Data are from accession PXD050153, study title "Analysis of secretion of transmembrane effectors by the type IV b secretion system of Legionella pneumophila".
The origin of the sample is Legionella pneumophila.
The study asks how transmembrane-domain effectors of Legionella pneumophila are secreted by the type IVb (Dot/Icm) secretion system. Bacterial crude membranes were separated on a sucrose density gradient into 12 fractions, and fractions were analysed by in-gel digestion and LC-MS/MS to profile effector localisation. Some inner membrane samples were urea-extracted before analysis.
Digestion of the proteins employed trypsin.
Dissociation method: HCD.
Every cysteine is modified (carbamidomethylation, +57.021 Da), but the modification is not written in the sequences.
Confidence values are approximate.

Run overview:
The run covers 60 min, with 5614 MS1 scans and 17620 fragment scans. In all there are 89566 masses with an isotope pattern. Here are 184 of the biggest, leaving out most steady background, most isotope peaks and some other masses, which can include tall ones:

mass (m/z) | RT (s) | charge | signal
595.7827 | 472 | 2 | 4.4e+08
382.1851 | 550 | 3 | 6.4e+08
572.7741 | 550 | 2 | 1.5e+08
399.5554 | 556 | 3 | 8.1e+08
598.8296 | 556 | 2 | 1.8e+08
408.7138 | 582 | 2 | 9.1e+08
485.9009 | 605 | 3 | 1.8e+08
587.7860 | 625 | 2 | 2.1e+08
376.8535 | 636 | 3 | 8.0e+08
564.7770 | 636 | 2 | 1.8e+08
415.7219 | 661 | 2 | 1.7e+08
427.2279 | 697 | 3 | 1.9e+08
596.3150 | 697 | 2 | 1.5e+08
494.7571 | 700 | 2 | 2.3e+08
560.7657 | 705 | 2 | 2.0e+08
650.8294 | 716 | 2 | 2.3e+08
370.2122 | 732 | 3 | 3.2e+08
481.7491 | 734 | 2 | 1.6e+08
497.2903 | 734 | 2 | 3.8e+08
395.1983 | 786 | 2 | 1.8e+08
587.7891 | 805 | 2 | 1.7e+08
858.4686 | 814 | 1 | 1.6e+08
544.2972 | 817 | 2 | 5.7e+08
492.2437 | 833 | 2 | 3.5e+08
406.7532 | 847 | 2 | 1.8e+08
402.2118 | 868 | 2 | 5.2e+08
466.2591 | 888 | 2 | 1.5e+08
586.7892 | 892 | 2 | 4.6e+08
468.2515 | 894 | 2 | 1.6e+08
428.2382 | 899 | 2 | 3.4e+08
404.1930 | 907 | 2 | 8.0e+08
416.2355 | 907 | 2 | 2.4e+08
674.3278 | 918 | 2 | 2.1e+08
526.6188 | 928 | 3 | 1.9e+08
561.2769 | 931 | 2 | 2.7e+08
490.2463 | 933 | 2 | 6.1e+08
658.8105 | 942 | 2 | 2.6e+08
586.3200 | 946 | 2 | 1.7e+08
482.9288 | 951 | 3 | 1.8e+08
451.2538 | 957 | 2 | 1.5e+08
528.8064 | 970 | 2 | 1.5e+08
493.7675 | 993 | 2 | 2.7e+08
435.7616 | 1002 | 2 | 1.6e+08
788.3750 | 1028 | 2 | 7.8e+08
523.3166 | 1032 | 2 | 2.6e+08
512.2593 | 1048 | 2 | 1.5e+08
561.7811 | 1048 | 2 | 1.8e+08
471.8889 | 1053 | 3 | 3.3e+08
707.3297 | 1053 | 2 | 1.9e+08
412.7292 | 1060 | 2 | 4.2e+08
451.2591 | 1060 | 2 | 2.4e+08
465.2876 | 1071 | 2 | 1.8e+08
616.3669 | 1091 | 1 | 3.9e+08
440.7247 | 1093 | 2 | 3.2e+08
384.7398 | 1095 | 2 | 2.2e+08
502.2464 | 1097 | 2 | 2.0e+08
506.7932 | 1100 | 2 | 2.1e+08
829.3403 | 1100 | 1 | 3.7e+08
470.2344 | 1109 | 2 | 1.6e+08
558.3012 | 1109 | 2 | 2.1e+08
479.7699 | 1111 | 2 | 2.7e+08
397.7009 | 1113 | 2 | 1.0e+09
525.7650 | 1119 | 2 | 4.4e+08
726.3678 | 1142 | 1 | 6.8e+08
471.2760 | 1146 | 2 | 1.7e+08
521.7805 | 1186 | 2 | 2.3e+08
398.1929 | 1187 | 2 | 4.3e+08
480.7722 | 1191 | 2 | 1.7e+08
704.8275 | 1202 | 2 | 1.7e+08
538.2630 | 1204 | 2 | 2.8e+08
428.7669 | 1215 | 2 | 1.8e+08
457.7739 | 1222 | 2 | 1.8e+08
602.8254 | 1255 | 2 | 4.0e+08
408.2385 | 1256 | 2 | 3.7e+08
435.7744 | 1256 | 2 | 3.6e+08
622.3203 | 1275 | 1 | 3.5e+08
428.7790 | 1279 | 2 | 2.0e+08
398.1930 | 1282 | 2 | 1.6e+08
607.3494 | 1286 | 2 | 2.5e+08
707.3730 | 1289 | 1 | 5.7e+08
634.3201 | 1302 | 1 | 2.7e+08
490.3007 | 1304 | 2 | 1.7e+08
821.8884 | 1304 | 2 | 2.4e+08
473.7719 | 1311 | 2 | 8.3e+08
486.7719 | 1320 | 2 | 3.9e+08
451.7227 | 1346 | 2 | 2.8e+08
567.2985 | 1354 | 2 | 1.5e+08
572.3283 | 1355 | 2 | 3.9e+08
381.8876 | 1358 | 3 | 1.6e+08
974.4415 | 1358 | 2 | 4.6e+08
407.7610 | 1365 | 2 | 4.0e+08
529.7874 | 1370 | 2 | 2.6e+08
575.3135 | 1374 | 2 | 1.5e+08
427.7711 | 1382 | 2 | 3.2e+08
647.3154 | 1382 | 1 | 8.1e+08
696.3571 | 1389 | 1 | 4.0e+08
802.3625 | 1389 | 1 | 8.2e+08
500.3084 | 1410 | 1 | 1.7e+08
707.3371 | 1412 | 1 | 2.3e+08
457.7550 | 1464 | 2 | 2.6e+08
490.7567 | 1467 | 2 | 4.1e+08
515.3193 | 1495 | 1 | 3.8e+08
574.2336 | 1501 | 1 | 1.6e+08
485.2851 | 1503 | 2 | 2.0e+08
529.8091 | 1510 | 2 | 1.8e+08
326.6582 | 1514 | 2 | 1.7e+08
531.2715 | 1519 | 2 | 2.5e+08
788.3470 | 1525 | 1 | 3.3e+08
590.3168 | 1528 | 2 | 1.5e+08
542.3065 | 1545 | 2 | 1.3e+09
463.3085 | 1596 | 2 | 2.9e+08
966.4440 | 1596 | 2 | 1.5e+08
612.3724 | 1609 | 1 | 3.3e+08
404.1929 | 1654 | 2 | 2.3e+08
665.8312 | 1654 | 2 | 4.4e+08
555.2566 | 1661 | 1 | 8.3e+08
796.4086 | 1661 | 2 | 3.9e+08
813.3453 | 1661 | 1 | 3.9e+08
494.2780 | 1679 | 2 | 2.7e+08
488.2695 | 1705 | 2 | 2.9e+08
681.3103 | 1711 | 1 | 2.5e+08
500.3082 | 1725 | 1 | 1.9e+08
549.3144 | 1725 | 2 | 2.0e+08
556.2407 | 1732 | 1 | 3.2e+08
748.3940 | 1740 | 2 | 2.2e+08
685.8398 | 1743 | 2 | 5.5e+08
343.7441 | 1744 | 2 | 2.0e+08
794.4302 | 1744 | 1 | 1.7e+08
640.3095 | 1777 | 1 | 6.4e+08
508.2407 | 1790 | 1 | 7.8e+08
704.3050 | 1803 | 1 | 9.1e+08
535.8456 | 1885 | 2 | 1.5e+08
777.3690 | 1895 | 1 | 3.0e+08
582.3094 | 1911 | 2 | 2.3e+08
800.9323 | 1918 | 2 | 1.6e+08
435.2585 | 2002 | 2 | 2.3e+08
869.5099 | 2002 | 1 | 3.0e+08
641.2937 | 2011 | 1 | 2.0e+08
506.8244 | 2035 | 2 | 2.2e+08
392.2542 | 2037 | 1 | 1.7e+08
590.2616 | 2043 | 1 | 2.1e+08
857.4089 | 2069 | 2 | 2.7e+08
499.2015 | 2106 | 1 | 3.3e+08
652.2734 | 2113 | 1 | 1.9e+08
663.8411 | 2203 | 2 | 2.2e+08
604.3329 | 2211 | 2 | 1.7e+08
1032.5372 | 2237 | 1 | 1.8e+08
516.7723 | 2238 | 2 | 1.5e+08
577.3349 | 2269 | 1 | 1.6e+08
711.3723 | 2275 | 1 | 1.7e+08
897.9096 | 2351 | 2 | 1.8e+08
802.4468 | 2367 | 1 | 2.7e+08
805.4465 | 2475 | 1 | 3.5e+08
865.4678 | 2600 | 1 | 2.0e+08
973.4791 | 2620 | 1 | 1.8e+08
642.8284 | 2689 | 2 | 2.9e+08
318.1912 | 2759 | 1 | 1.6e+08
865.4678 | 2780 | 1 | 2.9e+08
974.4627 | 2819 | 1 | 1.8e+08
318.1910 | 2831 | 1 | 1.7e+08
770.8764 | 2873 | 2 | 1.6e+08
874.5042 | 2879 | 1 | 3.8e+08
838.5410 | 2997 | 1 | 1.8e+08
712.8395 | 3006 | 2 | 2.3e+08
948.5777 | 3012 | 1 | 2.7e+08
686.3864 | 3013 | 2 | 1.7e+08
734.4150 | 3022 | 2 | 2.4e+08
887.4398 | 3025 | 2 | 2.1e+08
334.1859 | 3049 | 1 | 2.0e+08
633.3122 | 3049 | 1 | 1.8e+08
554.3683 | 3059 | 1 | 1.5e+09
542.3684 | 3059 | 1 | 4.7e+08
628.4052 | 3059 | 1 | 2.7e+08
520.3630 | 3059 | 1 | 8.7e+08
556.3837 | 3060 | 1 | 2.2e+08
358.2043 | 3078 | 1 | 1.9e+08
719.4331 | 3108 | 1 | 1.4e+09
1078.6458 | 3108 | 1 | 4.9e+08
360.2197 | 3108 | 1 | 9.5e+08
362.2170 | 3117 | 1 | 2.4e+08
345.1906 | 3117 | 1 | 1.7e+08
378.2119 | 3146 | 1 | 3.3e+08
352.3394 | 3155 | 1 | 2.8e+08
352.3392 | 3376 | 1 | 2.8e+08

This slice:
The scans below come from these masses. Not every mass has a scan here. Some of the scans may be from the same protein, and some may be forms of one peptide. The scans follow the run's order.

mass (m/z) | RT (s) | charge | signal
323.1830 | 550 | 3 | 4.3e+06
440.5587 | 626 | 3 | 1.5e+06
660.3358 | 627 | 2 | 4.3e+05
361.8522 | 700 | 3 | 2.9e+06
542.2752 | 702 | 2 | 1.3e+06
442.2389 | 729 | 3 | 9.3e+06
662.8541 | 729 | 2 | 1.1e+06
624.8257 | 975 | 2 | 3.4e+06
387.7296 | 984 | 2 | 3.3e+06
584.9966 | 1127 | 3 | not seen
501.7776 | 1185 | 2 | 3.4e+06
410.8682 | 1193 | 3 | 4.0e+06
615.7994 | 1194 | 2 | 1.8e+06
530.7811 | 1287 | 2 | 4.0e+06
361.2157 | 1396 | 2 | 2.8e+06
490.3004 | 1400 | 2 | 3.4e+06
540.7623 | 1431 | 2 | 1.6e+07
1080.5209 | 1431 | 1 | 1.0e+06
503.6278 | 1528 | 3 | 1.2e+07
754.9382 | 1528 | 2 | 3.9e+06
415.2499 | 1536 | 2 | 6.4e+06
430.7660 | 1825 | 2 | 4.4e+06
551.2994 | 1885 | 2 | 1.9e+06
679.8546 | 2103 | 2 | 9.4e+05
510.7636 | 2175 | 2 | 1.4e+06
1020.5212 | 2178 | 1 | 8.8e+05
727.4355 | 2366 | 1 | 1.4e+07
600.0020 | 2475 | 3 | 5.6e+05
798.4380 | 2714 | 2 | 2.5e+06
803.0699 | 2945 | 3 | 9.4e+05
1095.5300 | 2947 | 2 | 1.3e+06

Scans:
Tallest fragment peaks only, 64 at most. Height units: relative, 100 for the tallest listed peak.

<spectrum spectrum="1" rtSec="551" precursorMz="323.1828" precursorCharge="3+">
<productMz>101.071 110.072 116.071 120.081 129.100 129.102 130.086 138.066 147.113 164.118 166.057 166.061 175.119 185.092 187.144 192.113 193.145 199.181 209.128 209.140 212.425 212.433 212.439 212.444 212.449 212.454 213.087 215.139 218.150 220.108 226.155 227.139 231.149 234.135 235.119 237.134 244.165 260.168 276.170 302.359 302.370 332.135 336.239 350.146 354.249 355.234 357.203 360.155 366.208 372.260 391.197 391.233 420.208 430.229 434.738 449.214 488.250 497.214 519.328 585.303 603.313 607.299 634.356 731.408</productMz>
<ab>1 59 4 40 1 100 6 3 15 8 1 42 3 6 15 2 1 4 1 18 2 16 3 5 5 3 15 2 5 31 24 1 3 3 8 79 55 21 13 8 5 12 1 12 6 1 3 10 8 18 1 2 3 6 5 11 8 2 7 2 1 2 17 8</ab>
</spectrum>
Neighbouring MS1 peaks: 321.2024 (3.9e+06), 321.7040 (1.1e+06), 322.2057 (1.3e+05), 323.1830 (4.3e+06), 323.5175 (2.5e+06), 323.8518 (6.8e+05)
Proposed sequence: VHPDFKPK
Confidence: near certain, 99%
From: Alkaline phosphatase family protein (JBJ86_07680, A0AAN5T1J1)
Annotated peaks: 110.072 (immonium H), 120.081 (immonium F), 129.102 (y1-H2O), 130.086 (y1-NH3), 147.113 (y1), 185.092 (internal PD-CO), 209.140 (a2), 213.087 (internal PD), 226.155 (y2-H2O), 227.139 (y2-NH3), 235.119 (internal HP), 237.134 (b2), 244.165 (y2), 260.168 (y4 2+), 276.170 (internal FK), 350.146 (internal HPD), 354.249 (y3-H2O), 355.234 (y3-NH3), 357.203 (y6-H2O 2+), 360.155 (internal PDF), 366.208 (y6 2+), 372.260 (y3), 391.197 (internal DFK), 434.738 (y7 2+), 449.214 (b4), 488.250 (internal PDFK), 497.214 (internal HPDF), 519.328 (y4), 585.303 (internal PDFKP), 634.356 (y5), 731.408 (y6)

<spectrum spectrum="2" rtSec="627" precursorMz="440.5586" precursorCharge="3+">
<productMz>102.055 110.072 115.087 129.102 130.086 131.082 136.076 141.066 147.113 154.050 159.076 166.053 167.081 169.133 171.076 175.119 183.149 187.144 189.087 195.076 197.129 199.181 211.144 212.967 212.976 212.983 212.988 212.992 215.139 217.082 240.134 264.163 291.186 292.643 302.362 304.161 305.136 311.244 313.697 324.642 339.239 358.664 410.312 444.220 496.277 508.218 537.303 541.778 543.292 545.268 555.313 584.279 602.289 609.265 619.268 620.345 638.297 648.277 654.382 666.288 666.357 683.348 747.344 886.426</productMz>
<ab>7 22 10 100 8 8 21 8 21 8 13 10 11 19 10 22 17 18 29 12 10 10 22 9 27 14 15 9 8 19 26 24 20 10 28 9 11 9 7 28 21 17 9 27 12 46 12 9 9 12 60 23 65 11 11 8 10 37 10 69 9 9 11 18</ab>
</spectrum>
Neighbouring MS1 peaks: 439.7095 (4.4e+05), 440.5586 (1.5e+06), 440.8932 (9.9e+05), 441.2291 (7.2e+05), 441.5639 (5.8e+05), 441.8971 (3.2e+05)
Proposed sequence: SEKPLVGTGM(+15.99)ER
Confidence: near certain, 99%
From: DNA-directed RNA polymerase subunit beta (rpoB, O86094)
Annotated peaks: 102.055 (immonium E), 175.119 (y1), 189.087 (a2), 217.082 (b2), 304.161 (y2), 305.136 (y5 2+), 324.642 (y6-H2O 2+), 339.239 (internal KPL), 444.220 (y4-CH4SO), 508.218 (y4), 537.303 (b5-H2O), 543.292 (y10-H2O 2+), 545.268 (y5-CH4SO), 555.313 (b5), 602.289 (y6-CH4SO), 609.265 (y5), 648.277 (y6-H2O), 654.382 (b6), 666.288 (y6), 747.344 (y7-H2O)

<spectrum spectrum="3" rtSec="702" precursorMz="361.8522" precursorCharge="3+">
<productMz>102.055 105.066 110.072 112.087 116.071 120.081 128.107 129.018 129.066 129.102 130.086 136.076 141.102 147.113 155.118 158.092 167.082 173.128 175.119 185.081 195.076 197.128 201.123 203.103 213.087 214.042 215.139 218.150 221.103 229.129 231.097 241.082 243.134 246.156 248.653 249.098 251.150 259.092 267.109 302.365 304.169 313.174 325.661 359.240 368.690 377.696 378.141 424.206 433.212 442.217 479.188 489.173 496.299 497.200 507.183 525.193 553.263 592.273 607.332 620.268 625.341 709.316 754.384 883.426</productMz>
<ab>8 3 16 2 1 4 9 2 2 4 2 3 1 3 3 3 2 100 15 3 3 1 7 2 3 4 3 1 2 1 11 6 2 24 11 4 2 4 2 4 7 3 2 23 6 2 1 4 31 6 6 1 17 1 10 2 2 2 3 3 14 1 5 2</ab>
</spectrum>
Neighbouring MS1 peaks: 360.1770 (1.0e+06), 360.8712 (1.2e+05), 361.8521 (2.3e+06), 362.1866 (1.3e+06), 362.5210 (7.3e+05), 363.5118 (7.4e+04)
Proposed sequence: SIEEEHLAR
Confidence: near certain, 99%
From: DNA-directed RNA polymerase subunit beta (rpoB, O86094)
Annotated peaks: 102.055 (immonium E), 110.072 (immonium H), 112.087 (immonium R-NH3), 158.092 (y1-NH3), 173.128 (a2), 175.119 (y1), 201.123 (b2), 215.139 (internal IE-CO), 229.129 (y2-NH3), 231.097 (internal EE-CO), 241.082 (internal EE-H2O), 243.134 (internal IE), 246.156 (y2), 248.653 (y4 2+), 249.098 (internal EH-H2O), 251.150 (internal HL), 259.092 (internal EE), 267.109 (internal EH), 304.169 (y5-H2O 2+), 313.174 (y5 2+), 359.240 (y3), 368.690 (y6-H2O 2+), 377.696 (y6 2+), 433.212 (y7-H2O 2+), 442.217 (y7 2+), 496.299 (y4), 525.193 (internal EEEH), 607.332 (y5-H2O), 625.341 (y5), 754.384 (y6), 883.426 (y7)

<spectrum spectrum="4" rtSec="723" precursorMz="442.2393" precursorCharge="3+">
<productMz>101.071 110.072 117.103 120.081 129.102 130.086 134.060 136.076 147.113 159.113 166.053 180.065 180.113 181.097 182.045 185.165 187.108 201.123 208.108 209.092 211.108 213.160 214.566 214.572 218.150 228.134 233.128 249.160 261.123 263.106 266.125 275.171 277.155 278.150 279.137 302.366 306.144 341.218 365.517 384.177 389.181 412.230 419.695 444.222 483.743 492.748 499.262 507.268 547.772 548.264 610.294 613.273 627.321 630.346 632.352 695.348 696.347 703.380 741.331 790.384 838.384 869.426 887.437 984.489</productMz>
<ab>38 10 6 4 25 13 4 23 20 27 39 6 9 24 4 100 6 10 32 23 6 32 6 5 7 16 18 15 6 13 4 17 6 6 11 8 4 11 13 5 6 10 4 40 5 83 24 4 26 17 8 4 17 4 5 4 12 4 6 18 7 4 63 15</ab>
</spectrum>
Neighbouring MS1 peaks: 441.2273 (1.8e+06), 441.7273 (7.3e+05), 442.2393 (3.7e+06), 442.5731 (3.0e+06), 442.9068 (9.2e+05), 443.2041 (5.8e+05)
Proposed sequence: IVQPPYQSHGAK
Confidence: near certain, 99%
From: Alkaline phosphatase family protein (JBJ86_07680, A0AAN5T1J1)
Annotated peaks: 101.071 (immonium Q), 110.072 (immonium H), 129.102 (y1-H2O), 130.086 (y1-NH3), 136.076 (immonium Y), 147.113 (y1), 185.165 (a2), 201.123 (y2-NH3), 213.160 (b2), 218.150 (y2), 228.134 (internal VQ), 233.128 (internal PY-CO), 261.123 (internal PY), 266.125 (internal HGA), 275.171 (y3), 341.218 (b3), 389.181 (internal PYQ), 412.230 (y4), 444.222 (y8 2+), 483.743 (y9-H2O 2+), 492.748 (y9 2+), 499.262 (y5), 547.772 (y10-H2O 2+), 548.264 (y10-NH3 2+), 610.294 (y6-NH3), 613.273 (internal PYQSH), 627.321 (y6), 790.384 (y7), 869.426 (y8-H2O), 887.437 (y8), 984.489 (y9)

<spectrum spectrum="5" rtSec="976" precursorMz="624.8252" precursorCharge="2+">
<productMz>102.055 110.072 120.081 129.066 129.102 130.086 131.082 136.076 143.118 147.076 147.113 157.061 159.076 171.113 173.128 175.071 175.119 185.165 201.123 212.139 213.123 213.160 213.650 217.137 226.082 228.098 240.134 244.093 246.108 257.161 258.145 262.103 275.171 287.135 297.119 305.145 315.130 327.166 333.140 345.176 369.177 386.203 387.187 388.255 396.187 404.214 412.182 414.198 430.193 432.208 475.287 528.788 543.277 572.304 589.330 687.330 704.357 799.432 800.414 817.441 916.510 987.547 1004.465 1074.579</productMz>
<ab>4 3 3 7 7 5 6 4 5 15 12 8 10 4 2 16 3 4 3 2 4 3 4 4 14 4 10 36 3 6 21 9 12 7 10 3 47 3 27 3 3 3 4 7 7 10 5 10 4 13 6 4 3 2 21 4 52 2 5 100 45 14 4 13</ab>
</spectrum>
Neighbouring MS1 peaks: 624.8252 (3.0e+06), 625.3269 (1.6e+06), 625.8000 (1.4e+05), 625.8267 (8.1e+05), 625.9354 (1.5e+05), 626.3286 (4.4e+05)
Proposed sequence: SSSAVIDNSLQK
Confidence: near certain, 99%
From: Neutral metalloproteinase (JBJ86_13565, A0AAN5PLP3)
Annotated peaks: 129.102 (y1-H2O), 130.086 (y1-NH3), 131.082 (internal SA-CO), 143.118 (internal AV-CO), 147.076 (a2), 147.113 (y1), 157.061 (b2-H2O), 159.076 (internal SA), 171.113 (internal AV), 173.128 (internal SL-CO), 175.071 (b2), 185.165 (internal VI-CO), 201.123 (internal SL), 213.160 (internal VI), 228.098 (internal SSA-H2O), 244.093 (b3-H2O), 246.108 (internal SSA), 257.161 (y2-H2O), 258.145 (y2-NH3), 262.103 (b3), 275.171 (y2), 305.145 (a4), 315.130 (b4-H2O), 333.140 (b4), 345.176 (internal SSAV), 388.255 (y3), 404.214 (a5), 414.198 (b5-H2O), 430.193 (internal IDNS), 432.208 (b5), 475.287 (y4), 528.788 (y10-H2O 2+), 572.304 (y5-NH3), 589.330 (y5), 687.330 (y6-NH3), 704.357 (y6), 799.432 (y7-H2O), 800.414 (y7-NH3), 817.441 (y7), 916.510 (y8), 987.547 (y9), 1074.579 (y10)

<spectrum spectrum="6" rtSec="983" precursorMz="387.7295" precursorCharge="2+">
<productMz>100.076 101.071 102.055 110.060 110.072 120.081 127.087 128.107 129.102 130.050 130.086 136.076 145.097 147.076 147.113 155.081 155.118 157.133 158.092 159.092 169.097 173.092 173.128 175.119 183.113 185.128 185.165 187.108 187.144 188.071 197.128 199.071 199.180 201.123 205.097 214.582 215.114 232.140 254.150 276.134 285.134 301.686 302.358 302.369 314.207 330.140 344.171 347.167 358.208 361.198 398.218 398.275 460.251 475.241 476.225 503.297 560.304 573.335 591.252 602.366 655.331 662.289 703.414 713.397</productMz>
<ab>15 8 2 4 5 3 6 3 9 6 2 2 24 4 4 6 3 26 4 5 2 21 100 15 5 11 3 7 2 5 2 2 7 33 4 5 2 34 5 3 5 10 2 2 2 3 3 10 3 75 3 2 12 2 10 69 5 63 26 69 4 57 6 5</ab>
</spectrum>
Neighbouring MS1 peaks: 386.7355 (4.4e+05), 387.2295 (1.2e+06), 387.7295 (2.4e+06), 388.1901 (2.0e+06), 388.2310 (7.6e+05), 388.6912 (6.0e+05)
Proposed sequence: TVLIDGR at M+1
Confidence: very likely, 90%
From: DNA-directed RNA polymerase subunit beta (rpoB, O86094)
Annotated peaks: 158.092 (y1-NH3), 173.128 (a2), 175.119 (y1), 183.113 (b2-H2O), 201.123 (b2), 215.114 (y2-NH3), 232.140 (y2), 314.207 (b3), 330.140 (y3-NH3), 347.167 (y3), 460.251 (y4), 573.335 (y5)

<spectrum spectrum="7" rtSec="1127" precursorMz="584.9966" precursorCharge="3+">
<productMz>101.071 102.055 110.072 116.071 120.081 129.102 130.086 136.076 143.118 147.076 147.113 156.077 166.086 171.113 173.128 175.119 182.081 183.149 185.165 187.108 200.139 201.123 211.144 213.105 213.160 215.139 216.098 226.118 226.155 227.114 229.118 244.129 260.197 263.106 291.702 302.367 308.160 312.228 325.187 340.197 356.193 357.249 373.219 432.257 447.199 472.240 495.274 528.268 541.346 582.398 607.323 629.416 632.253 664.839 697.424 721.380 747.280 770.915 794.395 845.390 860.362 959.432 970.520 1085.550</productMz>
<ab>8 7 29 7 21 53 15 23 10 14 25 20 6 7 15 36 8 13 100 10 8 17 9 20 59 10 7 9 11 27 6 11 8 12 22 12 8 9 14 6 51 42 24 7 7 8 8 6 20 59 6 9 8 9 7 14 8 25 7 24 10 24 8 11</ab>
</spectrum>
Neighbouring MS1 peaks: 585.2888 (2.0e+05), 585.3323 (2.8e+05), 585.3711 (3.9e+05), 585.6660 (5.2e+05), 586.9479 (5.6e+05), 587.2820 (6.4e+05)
Proposed sequence: LVVLDKDASDDPKPIK
Confidence: near certain, 99%
From: DNA-directed RNA polymerase subunit beta (rpoB, O86094)
Annotated peaks: 129.102 (y1-H2O), 130.086 (y1-NH3), 147.113 (y1), 185.165 (a2), 213.160 (b2), 260.197 (y2), 291.702 (y5 2+), 312.228 (b3), 357.249 (y3), 472.240 (internal LDKD), 582.398 (y5), 607.323 (y11 2+), 664.839 (y12 2+), 697.424 (y6), 721.380 (y13 2+), 770.915 (y14 2+), 970.520 (y9), 1085.550 (y10)

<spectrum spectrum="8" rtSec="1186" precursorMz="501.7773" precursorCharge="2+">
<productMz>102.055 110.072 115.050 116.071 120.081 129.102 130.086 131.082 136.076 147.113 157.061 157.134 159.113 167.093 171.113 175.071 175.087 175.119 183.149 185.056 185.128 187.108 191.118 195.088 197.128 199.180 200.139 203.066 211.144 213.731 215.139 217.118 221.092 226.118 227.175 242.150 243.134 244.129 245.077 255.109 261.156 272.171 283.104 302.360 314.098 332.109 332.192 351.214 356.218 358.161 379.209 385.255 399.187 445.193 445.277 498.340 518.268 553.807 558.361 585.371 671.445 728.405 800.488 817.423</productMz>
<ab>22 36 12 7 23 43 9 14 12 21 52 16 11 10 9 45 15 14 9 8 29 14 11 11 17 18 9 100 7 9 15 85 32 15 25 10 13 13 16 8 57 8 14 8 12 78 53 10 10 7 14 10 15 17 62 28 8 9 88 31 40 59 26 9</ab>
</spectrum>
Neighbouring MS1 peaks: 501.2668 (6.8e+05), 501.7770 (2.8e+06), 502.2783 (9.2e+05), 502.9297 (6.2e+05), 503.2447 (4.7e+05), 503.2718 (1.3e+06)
Proposed sequence: SDEIILANK
Confidence: near certain, 99%
From: Alkaline phosphatase family protein (JBJ86_07680, A0AAN5T1J1)
Annotated peaks: 102.055 (immonium E), 129.102 (y1-H2O), 130.086 (y1-NH3), 147.113 (y1), 157.134 (internal LA-CO), 175.071 (a2), 185.056 (b2-H2O), 185.128 (internal LA), 199.180 (internal II-CO), 203.066 (b2), 215.139 (internal EI-CO), 227.175 (internal II), 243.134 (internal EI), 244.129 (y2-NH3), 245.077 (internal DE), 261.156 (y2), 314.098 (b3-H2O), 332.109 (b3), 332.192 (y3), 356.218 (internal EII), 358.161 (internal DEI), 445.193 (b4), 445.277 (y4), 558.361 (y5), 671.445 (y6), 800.488 (y7)

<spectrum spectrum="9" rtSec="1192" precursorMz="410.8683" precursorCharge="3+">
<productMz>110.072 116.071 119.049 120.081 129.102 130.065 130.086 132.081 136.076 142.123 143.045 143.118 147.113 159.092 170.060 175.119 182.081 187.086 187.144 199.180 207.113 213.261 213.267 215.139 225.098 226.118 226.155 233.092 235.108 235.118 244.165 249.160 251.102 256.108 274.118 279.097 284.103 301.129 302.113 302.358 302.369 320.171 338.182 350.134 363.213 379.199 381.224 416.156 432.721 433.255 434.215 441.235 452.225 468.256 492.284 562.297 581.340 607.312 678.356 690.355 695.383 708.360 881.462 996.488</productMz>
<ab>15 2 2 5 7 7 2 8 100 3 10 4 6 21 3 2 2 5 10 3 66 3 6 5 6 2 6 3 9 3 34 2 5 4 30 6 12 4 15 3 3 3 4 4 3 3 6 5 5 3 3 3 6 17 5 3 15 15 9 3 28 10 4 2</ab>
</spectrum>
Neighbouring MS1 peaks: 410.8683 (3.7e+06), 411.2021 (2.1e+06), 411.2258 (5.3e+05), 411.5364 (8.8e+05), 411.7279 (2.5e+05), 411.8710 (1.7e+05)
Proposed sequence: AYDWNLSHPK
Confidence: near certain, 99%
From: Alkaline phosphatase family protein (JBJ86_07680, A0AAN5T1J1)
Annotated peaks: 110.072 (immonium H), 129.102 (y1-H2O), 130.086 (y1-NH3), 136.076 (immonium Y), 147.113 (y1), 159.092 (immonium W), 207.113 (a2), 225.098 (internal SH), 226.118 (y4-NH3 2+), 226.155 (y2-H2O), 235.108 (b2), 235.118 (internal HP), 244.165 (y2), 251.102 (internal YD-CO), 274.118 (internal DW-CO), 279.097 (internal YD), 301.129 (internal WN), 302.113 (internal DW), 320.171 (internal LSH-H2O), 338.182 (internal LSH), 350.134 (b3), 363.213 (y3-H2O), 381.224 (y3), 416.156 (internal DWN), 432.721 (y7-NH3 2+), 441.235 (y7 2+), 452.225 (internal NLSH), 468.256 (y4), 581.340 (y5), 678.356 (y6-NH3), 695.383 (y6), 881.462 (y7), 996.488 (y8)

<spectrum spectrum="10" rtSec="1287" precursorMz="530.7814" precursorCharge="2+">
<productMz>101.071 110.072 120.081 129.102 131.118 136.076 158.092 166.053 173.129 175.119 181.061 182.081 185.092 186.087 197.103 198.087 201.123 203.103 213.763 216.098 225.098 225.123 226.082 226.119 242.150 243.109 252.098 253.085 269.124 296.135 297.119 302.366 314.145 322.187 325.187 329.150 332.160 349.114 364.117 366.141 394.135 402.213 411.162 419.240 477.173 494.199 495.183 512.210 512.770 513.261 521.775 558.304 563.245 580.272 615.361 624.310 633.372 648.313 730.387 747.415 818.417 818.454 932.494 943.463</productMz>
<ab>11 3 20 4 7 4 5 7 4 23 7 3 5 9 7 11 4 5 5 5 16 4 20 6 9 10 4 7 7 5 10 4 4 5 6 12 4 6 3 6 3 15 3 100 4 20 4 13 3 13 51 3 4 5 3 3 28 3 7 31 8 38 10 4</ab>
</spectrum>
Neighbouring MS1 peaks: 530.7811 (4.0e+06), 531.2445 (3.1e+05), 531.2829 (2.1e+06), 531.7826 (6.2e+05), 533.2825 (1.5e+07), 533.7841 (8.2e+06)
Proposed sequence: QNANTLPFR
Confidence: near certain, 99%
From: Alkaline phosphatase family protein (JBJ86_07680, A0AAN5T1J1)
Annotated peaks: 101.071 (a1), 120.081 (immonium F), 158.092 (y1-NH3), 175.119 (y1), 186.087 (internal NA), 198.087 (internal NT-H2O), 216.098 (internal NT), 225.098 (b2-H2O), 226.082 (b2-NH3), 243.109 (b2), 296.135 (b3-H2O), 297.119 (b3-NH3), 314.145 (b3), 322.187 (y2), 402.213 (y3-NH3), 411.162 (b4-NH3), 419.240 (y3), 512.210 (b5-NH3), 521.775 (precursor-H2O 2+), 615.361 (y5-H2O), 624.310 (b6-H2O), 633.372 (y5), 730.387 (y6-NH3), 747.415 (y6), 818.454 (y7), 932.494 (y8)

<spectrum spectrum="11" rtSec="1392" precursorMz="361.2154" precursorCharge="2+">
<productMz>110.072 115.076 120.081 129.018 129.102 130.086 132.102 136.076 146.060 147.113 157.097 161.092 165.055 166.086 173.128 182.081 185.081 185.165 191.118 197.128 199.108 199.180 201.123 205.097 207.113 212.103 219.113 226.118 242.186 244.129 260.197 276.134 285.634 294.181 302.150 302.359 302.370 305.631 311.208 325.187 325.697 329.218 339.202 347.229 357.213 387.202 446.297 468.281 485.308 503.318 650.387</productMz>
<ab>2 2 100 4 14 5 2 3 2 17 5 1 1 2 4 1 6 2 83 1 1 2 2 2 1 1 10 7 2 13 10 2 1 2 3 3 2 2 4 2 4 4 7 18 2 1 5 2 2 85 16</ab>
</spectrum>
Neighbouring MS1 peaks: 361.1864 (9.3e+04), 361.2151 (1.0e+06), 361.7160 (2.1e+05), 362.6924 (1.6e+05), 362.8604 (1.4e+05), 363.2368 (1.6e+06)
Proposed sequence: AFGVSLK
Confidence: near certain, 99%
From: Alkaline phosphatase family protein (JBJ86_07680, A0AAN5T1J1)
Annotated peaks: 120.081 (immonium F), 129.102 (y1-H2O), 130.086 (y1-NH3), 147.113 (y1), 157.097 (internal GV), 173.128 (internal SL-CO), 191.118 (a2), 201.123 (internal SL), 205.097 (internal FG), 219.113 (b2), 226.118 (internal GVS-H2O), 242.186 (y2-H2O), 244.129 (internal GVS), 260.197 (y2), 276.134 (b3), 325.697 (y6 2+), 329.218 (y3-H2O), 347.229 (y3), 357.213 (internal GVSL), 446.297 (y4), 485.308 (y5-H2O), 503.318 (y5), 650.387 (y6)

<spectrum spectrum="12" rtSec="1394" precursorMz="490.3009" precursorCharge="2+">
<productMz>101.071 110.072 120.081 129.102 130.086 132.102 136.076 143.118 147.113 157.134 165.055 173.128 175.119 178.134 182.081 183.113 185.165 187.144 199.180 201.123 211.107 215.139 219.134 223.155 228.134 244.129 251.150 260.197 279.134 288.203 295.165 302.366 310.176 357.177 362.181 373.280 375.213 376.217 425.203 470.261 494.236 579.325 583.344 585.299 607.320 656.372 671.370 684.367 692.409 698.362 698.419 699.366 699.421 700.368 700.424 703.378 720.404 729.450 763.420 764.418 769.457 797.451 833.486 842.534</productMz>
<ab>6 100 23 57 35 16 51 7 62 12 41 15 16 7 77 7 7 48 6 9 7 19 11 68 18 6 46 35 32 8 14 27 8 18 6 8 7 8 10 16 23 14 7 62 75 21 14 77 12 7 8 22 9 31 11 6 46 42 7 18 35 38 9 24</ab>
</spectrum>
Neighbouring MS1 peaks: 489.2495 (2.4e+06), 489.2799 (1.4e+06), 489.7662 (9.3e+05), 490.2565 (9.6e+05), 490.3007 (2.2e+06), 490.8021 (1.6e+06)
Proposed sequence: HIENLLLK
Confidence: near certain, 99%
From: Alkaline phosphatase family protein (JBJ86_07680, A0AAN5T1J1)
Annotated peaks: 110.072 (immonium H), 129.102 (y1-H2O), 130.086 (y1-NH3), 147.113 (y1), 223.155 (a2), 251.150 (b2), 260.197 (y2), 357.177 (internal IEN), 362.181 (b3-H2O), 373.280 (y3), 470.261 (internal IENL), 494.236 (b4), 579.325 (a5), 607.320 (b5), 692.409 (a6), 703.378 (b6-NH3), 720.404 (b6), 729.450 (y6), 833.486 (b7), 842.534 (y7)

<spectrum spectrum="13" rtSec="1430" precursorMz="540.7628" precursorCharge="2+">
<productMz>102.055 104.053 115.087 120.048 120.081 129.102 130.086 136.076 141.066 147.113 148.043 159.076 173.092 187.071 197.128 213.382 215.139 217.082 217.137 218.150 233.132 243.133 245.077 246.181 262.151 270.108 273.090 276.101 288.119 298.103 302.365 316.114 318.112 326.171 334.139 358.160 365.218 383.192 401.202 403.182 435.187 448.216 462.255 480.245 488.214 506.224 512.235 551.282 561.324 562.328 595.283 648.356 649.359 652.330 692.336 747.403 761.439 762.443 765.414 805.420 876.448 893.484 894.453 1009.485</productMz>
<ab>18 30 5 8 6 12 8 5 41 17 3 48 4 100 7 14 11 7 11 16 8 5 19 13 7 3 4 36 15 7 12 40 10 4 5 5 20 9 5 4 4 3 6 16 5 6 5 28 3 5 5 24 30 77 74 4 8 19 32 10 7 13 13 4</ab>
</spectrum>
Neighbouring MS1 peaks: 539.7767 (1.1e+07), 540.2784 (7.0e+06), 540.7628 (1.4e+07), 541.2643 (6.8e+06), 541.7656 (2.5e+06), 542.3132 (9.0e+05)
Proposed sequence: ADELTADFAK
Confidence: near certain, 99%
From: Alkaline phosphatase family protein (JBJ86_07680, A0AAN5T1J1)
Annotated peaks: 102.055 (immonium E), 120.081 (immonium F), 129.102 (y1-H2O), 130.086 (y1-NH3), 147.113 (y1), 159.076 (a2), 173.092 (internal TA), 187.071 (b2), 197.128 (internal LT-H2O), 215.139 (internal LT), 217.082 (internal DE-CO), 218.150 (y2), 243.133 (internal EL), 245.077 (internal DE), 288.119 (a3), 298.103 (b3-H2O), 316.114 (b3), 334.139 (internal ADF), 358.160 (internal DEL), 365.218 (y3), 401.202 (internal LTAD), 435.187 (internal TADF), 480.245 (y4), 512.235 (b5-H2O), 551.282 (y5), 652.330 (y6), 747.403 (y7-H2O), 765.414 (y7), 876.448 (y8-H2O), 894.453 (y8), 1009.485 (y9)

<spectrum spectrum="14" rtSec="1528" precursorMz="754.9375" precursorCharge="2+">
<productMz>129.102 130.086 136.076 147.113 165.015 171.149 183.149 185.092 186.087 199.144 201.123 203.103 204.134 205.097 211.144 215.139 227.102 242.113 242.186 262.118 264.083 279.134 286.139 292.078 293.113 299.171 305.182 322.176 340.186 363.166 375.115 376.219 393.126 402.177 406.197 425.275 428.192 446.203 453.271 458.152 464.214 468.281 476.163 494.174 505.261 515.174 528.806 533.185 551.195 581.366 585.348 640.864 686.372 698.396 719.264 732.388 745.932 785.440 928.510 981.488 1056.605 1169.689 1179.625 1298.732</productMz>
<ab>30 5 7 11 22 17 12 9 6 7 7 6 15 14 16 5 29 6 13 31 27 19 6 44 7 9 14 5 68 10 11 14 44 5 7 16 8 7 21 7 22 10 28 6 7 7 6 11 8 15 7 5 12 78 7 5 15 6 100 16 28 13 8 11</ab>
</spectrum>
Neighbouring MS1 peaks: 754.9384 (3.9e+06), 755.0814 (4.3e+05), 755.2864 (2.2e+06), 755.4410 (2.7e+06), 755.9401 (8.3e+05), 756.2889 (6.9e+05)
Proposed sequence: IPEIKPVNIEATGK
Confidence: near certain, 99%
From: Alkaline phosphatase family protein (JBJ86_07680, A0AAN5T1J1)
Annotated peaks: 129.102 (y1-H2O), 130.086 (y1-NH3), 147.113 (y1), 183.149 (a2), 204.134 (y2), 211.144 (b2), 227.102 (internal PE), 242.186 (internal IK), 305.182 (y3), 322.176 (b3-H2O), 340.186 (b3), 376.219 (y4), 425.275 (a4), 453.271 (b4), 468.281 (internal PEIK), 505.261 (y5), 528.806 (y10 2+), 581.366 (b5), 585.348 (y11 2+), 640.864 (y12-H2O 2+), 698.396 (y13 2+), 732.388 (y7), 745.932 (precursor-H2O 2+), 928.510 (y9), 1056.605 (y10), 1169.689 (y11), 1298.732 (y12)

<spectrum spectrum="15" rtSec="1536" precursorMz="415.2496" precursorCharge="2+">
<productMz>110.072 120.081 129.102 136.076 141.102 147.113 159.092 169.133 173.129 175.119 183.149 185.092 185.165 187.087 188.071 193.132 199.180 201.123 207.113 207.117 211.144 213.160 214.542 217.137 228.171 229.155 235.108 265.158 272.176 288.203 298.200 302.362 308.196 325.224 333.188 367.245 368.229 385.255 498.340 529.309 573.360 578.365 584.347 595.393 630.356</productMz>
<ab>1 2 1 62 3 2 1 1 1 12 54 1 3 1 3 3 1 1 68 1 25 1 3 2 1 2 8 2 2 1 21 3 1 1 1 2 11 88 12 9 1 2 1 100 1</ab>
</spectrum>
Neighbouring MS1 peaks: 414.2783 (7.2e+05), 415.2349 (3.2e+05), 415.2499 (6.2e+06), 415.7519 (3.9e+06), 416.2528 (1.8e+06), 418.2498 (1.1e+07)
Proposed sequence: AYPLPIR
Confidence: very likely, 95%
From: Alkaline phosphatase family protein (JBJ86_07680, A0AAN5T1J1)
Annotated peaks: 136.076 (immonium Y), 175.119 (y1), 183.149 (internal PL-CO), 207.113 (a2), 211.144 (internal PL), 235.108 (b2), 288.203 (y2), 298.200 (y5 2+), 308.196 (internal PLP), 367.245 (y3-H2O), 368.229 (y3-NH3), 385.255 (y3), 498.340 (y4), 578.365 (y5-NH3), 595.393 (y5)

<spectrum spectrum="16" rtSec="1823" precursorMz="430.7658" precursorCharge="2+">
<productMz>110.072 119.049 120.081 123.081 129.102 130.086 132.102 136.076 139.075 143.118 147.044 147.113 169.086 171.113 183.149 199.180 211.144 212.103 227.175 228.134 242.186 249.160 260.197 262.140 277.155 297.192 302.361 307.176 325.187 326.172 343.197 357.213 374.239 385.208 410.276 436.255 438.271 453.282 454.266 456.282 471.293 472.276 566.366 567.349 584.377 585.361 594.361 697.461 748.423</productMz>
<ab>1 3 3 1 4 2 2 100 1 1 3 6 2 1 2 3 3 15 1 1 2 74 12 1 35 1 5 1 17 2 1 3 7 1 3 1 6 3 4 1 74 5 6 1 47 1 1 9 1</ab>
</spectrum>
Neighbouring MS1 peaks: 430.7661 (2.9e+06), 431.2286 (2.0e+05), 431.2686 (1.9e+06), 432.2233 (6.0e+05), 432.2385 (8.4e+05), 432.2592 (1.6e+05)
Proposed sequence: YLIPNLK
Confidence: near certain, 99%
From: Carboxylesterase (NCTC12000_03043, A0A378K8H1)
Annotated peaks: 129.102 (y1-H2O), 130.086 (y1-NH3), 136.076 (immonium Y), 147.113 (y1), 183.149 (internal IP-CO), 199.180 (internal LI-CO), 211.144 (internal IP), 212.103 (internal PN), 227.175 (internal LI), 228.134 (internal NL), 242.186 (y2-H2O), 249.160 (a2), 260.197 (y2), 277.155 (b2), 325.187 (internal IPN), 357.213 (y3-NH3), 374.239 (y3), 438.271 (internal LIPN), 453.282 (y4-H2O), 454.266 (y4-NH3), 471.293 (y4), 567.349 (y5-NH3), 584.377 (y5), 697.461 (y6)

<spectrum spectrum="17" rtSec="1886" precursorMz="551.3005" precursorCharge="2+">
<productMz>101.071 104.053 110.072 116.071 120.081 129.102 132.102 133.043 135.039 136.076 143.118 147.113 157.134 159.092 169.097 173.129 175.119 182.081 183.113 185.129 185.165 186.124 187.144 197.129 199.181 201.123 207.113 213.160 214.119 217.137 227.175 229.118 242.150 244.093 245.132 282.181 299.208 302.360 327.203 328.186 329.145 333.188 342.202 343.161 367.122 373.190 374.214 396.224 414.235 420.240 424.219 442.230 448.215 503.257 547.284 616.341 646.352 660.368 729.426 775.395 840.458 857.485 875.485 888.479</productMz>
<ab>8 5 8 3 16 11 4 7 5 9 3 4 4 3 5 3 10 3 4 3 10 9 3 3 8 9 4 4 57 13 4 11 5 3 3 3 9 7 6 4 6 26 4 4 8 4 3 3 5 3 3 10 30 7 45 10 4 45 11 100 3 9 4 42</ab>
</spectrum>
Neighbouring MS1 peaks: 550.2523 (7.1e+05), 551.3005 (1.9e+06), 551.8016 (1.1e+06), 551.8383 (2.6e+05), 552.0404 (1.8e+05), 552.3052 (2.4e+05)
Proposed sequence: GGVIDLVDASR
Confidence: near certain, 99%
From: DNA-directed RNA polymerase subunit beta (rpoB, O86094)
Annotated peaks: 175.119 (y1), 185.165 (internal VI-CO), 186.124 (a3), 201.123 (internal ID-CO), 213.160 (internal VI), 214.119 (b3), 229.118 (internal ID), 299.208 (a4), 327.203 (b4), 328.186 (internal VID), 333.188 (y3), 342.202 (internal IDL), 414.235 (a5), 424.219 (b5-H2O), 442.230 (b5), 448.215 (y4), 547.284 (y5), 660.368 (y6), 775.395 (y7), 888.479 (y8)
Probably mixed in: MLQLLEQAR (2+, m/z 551.31): 245.132 (b2), 373.190 (b3), 374.214 (y3), 503.257 (y4), 616.341 (y5), 729.426 (y6), 857.485 (y7)

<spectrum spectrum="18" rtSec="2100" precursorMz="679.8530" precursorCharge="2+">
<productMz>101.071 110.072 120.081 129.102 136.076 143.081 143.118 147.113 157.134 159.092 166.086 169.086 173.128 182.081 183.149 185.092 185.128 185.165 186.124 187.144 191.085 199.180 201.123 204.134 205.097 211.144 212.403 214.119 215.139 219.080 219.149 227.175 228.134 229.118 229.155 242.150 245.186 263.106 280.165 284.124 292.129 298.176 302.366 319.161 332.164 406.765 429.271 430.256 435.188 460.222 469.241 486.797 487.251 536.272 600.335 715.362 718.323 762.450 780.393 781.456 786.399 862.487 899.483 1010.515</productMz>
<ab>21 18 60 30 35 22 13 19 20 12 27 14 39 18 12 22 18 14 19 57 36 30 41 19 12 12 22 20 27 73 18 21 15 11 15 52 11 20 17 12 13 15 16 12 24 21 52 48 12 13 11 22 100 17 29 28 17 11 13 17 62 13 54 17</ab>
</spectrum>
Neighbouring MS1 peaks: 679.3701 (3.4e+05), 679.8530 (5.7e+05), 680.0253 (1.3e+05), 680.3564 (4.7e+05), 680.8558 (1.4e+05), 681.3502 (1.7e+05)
Proposed sequence: SMLQLADLPADGK
Confidence: near certain, 99%
From: DNA-directed RNA polymerase subunit beta (rpoB, O86094)
Annotated peaks: 101.071 (immonium Q), 129.102 (y1-H2O), 147.113 (y1), 186.124 (y2-H2O), 191.085 (a2), 204.134 (y2), 219.080 (b2), 284.124 (internal PAD), 319.161 (y3), 332.164 (b3), 460.222 (b4), 469.241 (y5-H2O), 487.251 (y5), 600.335 (y6), 715.362 (y7), 786.399 (y8), 899.483 (y9), 1010.515 (y10-NH3)

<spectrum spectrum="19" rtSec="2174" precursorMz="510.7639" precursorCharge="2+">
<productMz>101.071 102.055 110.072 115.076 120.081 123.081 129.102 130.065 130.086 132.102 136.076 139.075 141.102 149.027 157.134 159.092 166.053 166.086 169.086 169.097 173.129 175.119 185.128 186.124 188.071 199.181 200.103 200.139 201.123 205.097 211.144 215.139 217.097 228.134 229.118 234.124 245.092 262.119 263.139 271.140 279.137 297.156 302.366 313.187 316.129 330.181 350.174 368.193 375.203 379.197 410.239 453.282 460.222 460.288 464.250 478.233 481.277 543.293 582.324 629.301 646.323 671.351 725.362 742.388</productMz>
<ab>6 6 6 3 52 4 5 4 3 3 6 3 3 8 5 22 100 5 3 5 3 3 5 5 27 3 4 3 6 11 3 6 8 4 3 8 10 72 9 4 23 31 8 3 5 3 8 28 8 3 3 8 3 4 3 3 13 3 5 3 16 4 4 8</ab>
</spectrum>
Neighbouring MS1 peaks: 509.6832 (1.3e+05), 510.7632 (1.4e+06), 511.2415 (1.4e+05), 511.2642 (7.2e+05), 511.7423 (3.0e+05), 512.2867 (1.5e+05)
Proposed sequence: FNLPAQALM(+15.99)
Confidence: near certain, 99%
From: Alkaline phosphatase family protein (JBJ86_07680, A0AAN5T1J1)
Annotated peaks: 101.071 (immonium Q), 102.055 (y1-CH4SO), 120.081 (immonium F), 141.102 (internal PA-CO), 157.134 (internal AL-CO), 166.053 (y1), 169.097 (internal PA), 185.128 (internal AL), 200.103 (internal AQ), 200.139 (internal NL-CO), 211.144 (internal LP), 215.139 (y2-CH4SO), 228.134 (internal NL), 234.124 (a2), 245.092 (b2-NH3), 262.119 (b2), 271.140 (internal AQA), 279.137 (y2), 297.156 (internal PAQ), 313.187 (internal QAL), 350.174 (y3), 368.193 (internal PAQA), 375.203 (b3), 410.239 (internal LPAQ), 460.222 (y4-H2O), 478.233 (y4), 481.277 (internal PAQAL), 543.293 (b5), 582.324 (y6-CH4SO), 629.301 (y6-NH3), 646.323 (y6), 671.351 (b6), 725.362 (b7-NH3), 742.388 (b7)

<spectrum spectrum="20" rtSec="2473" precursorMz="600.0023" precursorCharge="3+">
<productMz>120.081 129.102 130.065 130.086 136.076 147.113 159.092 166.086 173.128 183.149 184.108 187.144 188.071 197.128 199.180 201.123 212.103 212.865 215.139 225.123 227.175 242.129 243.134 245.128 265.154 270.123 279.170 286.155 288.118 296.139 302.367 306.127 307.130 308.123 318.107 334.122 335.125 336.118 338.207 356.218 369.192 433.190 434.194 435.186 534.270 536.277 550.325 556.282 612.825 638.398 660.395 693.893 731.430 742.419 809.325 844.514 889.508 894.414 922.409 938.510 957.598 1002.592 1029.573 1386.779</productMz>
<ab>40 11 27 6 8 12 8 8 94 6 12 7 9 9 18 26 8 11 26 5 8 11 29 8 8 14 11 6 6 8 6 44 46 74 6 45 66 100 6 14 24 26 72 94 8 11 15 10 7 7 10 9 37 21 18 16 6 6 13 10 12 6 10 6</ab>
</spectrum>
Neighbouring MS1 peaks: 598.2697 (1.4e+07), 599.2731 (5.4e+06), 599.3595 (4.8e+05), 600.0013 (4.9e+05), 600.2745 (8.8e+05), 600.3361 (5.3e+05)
Proposed sequence: SINPPFIYLDHQIIK
Confidence: very likely, 85%
From: Alkaline phosphatase family protein (JBJ86_07680, A0AAN5T1J1)
Annotated peaks: 120.081 (immonium F), 129.102 (y1-H2O), 130.086 (y1-NH3), 136.076 (immonium Y), 147.113 (y1), 173.128 (a2), 187.144 (y3 2+), 201.123 (b2), 638.398 (y5), 693.893 (y11 2+), 742.419 (y12 2+), 1029.573 (y8), 1386.779 (y11)

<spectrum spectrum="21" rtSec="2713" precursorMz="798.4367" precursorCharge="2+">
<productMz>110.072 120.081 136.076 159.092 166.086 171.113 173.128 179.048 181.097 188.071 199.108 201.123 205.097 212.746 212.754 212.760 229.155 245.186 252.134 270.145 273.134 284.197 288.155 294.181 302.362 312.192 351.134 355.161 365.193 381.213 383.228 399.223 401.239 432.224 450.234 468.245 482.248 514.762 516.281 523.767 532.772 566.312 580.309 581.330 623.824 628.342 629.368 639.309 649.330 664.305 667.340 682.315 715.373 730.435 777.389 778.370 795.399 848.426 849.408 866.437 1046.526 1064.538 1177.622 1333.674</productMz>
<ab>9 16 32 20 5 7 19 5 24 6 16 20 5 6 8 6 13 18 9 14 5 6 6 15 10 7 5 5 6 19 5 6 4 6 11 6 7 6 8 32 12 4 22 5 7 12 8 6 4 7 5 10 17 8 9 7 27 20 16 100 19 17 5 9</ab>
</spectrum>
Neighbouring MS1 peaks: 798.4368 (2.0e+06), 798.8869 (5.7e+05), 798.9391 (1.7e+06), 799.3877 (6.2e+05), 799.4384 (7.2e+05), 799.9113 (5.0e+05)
Proposed sequence: QVHTTDIAPTLSSLL
Confidence: near certain, 99%
From: Alkaline phosphatase family protein (JBJ86_07680, A0AAN5T1J1)
Annotated peaks: 110.072 (immonium H), 171.113 (internal PT-CO), 173.128 (internal LS-CO), 181.097 (internal PT-H2O), 199.108 (internal PT), 201.123 (internal LS), 245.186 (y2), 252.134 (internal APT-H2O), 270.145 (internal APT), 288.155 (internal LSS), 294.181 (internal PTL-H2O), 312.192 (internal PTL), 365.193 (b3), 383.228 (internal IAPT), 399.223 (internal PTLS), 401.239 (y4-H2O), 482.248 (b9 2+), 523.767 (b10-H2O 2+), 532.772 (b10 2+), 580.309 (b11-H2O 2+), 623.824 (b12-H2O 2+), 664.305 (b6-H2O), 667.340 (b13-H2O 2+), 682.315 (b6), 730.435 (y7), 777.389 (b7-H2O), 778.370 (b7-NH3), 795.399 (b7), 848.426 (b8-H2O), 849.408 (b8-NH3), 866.437 (b8), 1046.526 (b10-H2O), 1064.538 (b10), 1177.622 (b11), 1333.674 (b13-H2O)

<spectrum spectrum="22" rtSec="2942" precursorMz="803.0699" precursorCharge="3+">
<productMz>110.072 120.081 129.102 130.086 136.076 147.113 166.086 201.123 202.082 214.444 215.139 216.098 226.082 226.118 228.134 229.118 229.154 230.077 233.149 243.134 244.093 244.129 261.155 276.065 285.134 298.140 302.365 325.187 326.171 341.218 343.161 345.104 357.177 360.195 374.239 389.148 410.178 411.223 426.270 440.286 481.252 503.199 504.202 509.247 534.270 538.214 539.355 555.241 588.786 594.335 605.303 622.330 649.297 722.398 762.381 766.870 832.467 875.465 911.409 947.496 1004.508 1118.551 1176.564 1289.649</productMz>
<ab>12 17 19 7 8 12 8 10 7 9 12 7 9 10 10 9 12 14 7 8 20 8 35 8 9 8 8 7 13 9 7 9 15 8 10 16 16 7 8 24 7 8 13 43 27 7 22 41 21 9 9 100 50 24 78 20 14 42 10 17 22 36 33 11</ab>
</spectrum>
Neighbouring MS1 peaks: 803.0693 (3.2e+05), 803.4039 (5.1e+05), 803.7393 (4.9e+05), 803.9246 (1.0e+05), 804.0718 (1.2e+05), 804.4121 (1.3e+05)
Proposed sequence: NSAHVLPLDNDLNEIIDCINK
Confidence: near certain, 99%
From: Carboxylesterase (NCTC12000_03043, A0A378K8H1)
Annotated peaks: 110.072 (immonium H), 129.102 (y1-H2O), 130.086 (y1-NH3), 147.113 (y1), 201.123 (internal LD-CO), 202.082 (b2), 215.139 (internal EI-CO), 216.098 (internal NE-CO), 226.082 (internal NE-H2O), 228.134 (internal LN), 229.118 (internal LD), 230.077 (internal DN), 243.134 (internal EI), 244.093 (internal NE), 244.129 (y2-NH3), 261.155 (y2), 276.065 (internal DC), 326.171 (internal PLD), 343.161 (internal LDN), 345.104 (internal DND), 357.177 (internal LNE), 360.195 (b7 2+), 374.239 (y3), 389.148 (internal IDC), 410.178 (b4), 481.252 (a5), 509.247 (b5), 534.270 (y4), 555.241 (internal PLDND), 588.786 (b11 2+), 594.335 (a6), 605.303 (b6-NH3), 622.330 (b6), 649.297 (y5), 762.381 (y6), 766.870 (b14 2+), 832.467 (b8), 875.465 (y7), 947.496 (b9), 1004.508 (y8), 1118.551 (y9), 1176.564 (b11), 1289.649 (b12)

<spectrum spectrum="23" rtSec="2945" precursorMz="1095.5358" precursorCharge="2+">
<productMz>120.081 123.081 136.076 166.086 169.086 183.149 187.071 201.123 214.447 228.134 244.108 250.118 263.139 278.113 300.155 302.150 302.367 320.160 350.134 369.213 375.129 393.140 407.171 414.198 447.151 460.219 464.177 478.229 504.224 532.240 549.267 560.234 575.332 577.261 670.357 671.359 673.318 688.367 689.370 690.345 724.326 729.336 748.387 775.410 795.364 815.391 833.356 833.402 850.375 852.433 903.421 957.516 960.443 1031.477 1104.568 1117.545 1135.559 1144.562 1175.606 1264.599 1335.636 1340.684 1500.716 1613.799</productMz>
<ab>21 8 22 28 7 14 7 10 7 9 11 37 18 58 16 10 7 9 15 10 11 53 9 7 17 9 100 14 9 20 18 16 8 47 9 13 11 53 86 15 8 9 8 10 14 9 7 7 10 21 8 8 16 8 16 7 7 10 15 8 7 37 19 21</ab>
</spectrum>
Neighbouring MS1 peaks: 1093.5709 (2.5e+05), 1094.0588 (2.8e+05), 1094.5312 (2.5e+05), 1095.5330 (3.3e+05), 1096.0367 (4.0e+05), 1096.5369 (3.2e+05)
Proposed sequence: NYDAILCPVLAGHAESIEAF
Confidence: near certain, 99%
From: Carboxylesterase (NCTC12000_03043, A0A378K8H1)
Annotated peaks: 120.081 (immonium F), 136.076 (immonium Y), 166.086 (y1), 187.071 (internal DA), 201.123 (internal SI), 250.118 (a2), 278.113 (b2), 300.155 (internal DAI), 350.134 (internal YDA), 375.129 (b3-H2O), 393.140 (b3), 447.151 (b4-NH3), 464.177 (b4), 549.267 (a5), 560.234 (b5-NH3), 575.332 (internal PVLAGH), 577.261 (b5), 673.318 (b6-NH3), 690.345 (b6), 833.356 (b7-NH3), 850.375 (b7), 903.421 (y8), 960.443 (y9), 1031.477 (y10), 1144.562 (y11), 1340.684 (y13), 1500.716 (y14), 1613.799 (y15)

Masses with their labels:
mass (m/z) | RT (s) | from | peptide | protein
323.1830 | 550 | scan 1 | VHPDFKPK | Alkaline phosphatase family protein (A0AAN5T1J1)
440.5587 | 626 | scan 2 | SEKPLVGTGM(+15.99)ER | rpoB
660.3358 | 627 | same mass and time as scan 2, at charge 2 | SEKPLVGTGM(+15.99)ER | rpoB
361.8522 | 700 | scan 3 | SIEEEHLAR | rpoB
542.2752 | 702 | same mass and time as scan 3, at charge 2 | SIEEEHLAR | rpoB
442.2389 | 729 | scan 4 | IVQPPYQSHGAK | Alkaline phosphatase family protein (A0AAN5T1J1)
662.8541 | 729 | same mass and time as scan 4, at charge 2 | IVQPPYQSHGAK | Alkaline phosphatase family protein (A0AAN5T1J1)
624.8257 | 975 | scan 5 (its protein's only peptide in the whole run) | SSSAVIDNSLQK | Neutral metalloproteinase (A0AAN5PLP3) (rests on one peptide)
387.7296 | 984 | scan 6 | TVLIDGR at M+1 | rpoB
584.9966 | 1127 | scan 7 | LVVLDKDASDDPKPIK | rpoB
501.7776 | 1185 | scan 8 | SDEIILANK | Alkaline phosphatase family protein (A0AAN5T1J1)
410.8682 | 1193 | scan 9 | AYDWNLSHPK | Alkaline phosphatase family protein (A0AAN5T1J1)
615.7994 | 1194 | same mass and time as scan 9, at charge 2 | AYDWNLSHPK | Alkaline phosphatase family protein (A0AAN5T1J1)
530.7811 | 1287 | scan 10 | QNANTLPFR | Alkaline phosphatase family protein (A0AAN5T1J1)
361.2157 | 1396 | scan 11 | AFGVSLK | Alkaline phosphatase family protein (A0AAN5T1J1)
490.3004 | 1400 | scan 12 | HIENLLLK | Alkaline phosphatase family protein (A0AAN5T1J1)
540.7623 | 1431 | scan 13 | ADELTADFAK | Alkaline phosphatase family protein (A0AAN5T1J1)
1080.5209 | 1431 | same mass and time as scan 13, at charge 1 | ADELTADFAK | Alkaline phosphatase family protein (A0AAN5T1J1)
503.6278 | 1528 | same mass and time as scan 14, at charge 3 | IPEIKPVNIEATGK | Alkaline phosphatase family protein (A0AAN5T1J1)
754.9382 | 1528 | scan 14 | IPEIKPVNIEATGK | Alkaline phosphatase family protein (A0AAN5T1J1)
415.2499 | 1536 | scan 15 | AYPLPIR | Alkaline phosphatase family protein (A0AAN5T1J1)
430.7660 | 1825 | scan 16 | YLIPNLK | Carboxylesterase (A0A378K8H1)
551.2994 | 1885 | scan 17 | GGVIDLVDASR | rpoB
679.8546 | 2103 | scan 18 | SMLQLADLPADGK | rpoB
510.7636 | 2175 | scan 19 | FNLPAQALM(+15.99) | Alkaline phosphatase family protein (A0AAN5T1J1)
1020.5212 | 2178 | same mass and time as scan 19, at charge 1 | FNLPAQALM(+15.99) | Alkaline phosphatase family protein (A0AAN5T1J1)
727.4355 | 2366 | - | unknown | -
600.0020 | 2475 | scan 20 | SINPPFIYLDHQIIK | Alkaline phosphatase family protein (A0AAN5T1J1)
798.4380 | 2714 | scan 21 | QVHTTDIAPTLSSLL | Alkaline phosphatase family protein (A0AAN5T1J1)
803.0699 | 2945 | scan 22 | NSAHVLPLDNDLNEIIDCINK | Carboxylesterase (A0A378K8H1)
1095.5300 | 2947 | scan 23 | NYDAILCPVLAGHAESIEAF | Carboxylesterase (A0A378K8H1)

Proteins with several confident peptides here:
- Scans 1, 4, 8, 9, 10, 11, 12, 13, 14, 15, 19, 20 and 21: 13 peptides of Alkaline phosphatase family protein (JBJ86_07680, A0AAN5T1J1). These scans cover residues 148-156, 159-165, 214-223, 227-235, 267-276, 364-385, 387-410, 436-442, 467-478, 500-507 and 512-526 of its 553 residues.
- Scans 2, 3, 6, 7, 17 and 18: 6 peptides of DNA-directed RNA polymerase subunit beta (rpoB, O86094). These scans cover residues 113-128, 710-721, 736-746, 962-970 and 1223-1242 of its 1368 residues.
- Scans 16, 22 and 23: 3 peptides of Carboxylesterase (NCTC12000_03043, A0A378K8H1). These scans cover residues 68-94 and 252-272 of its 274 residues.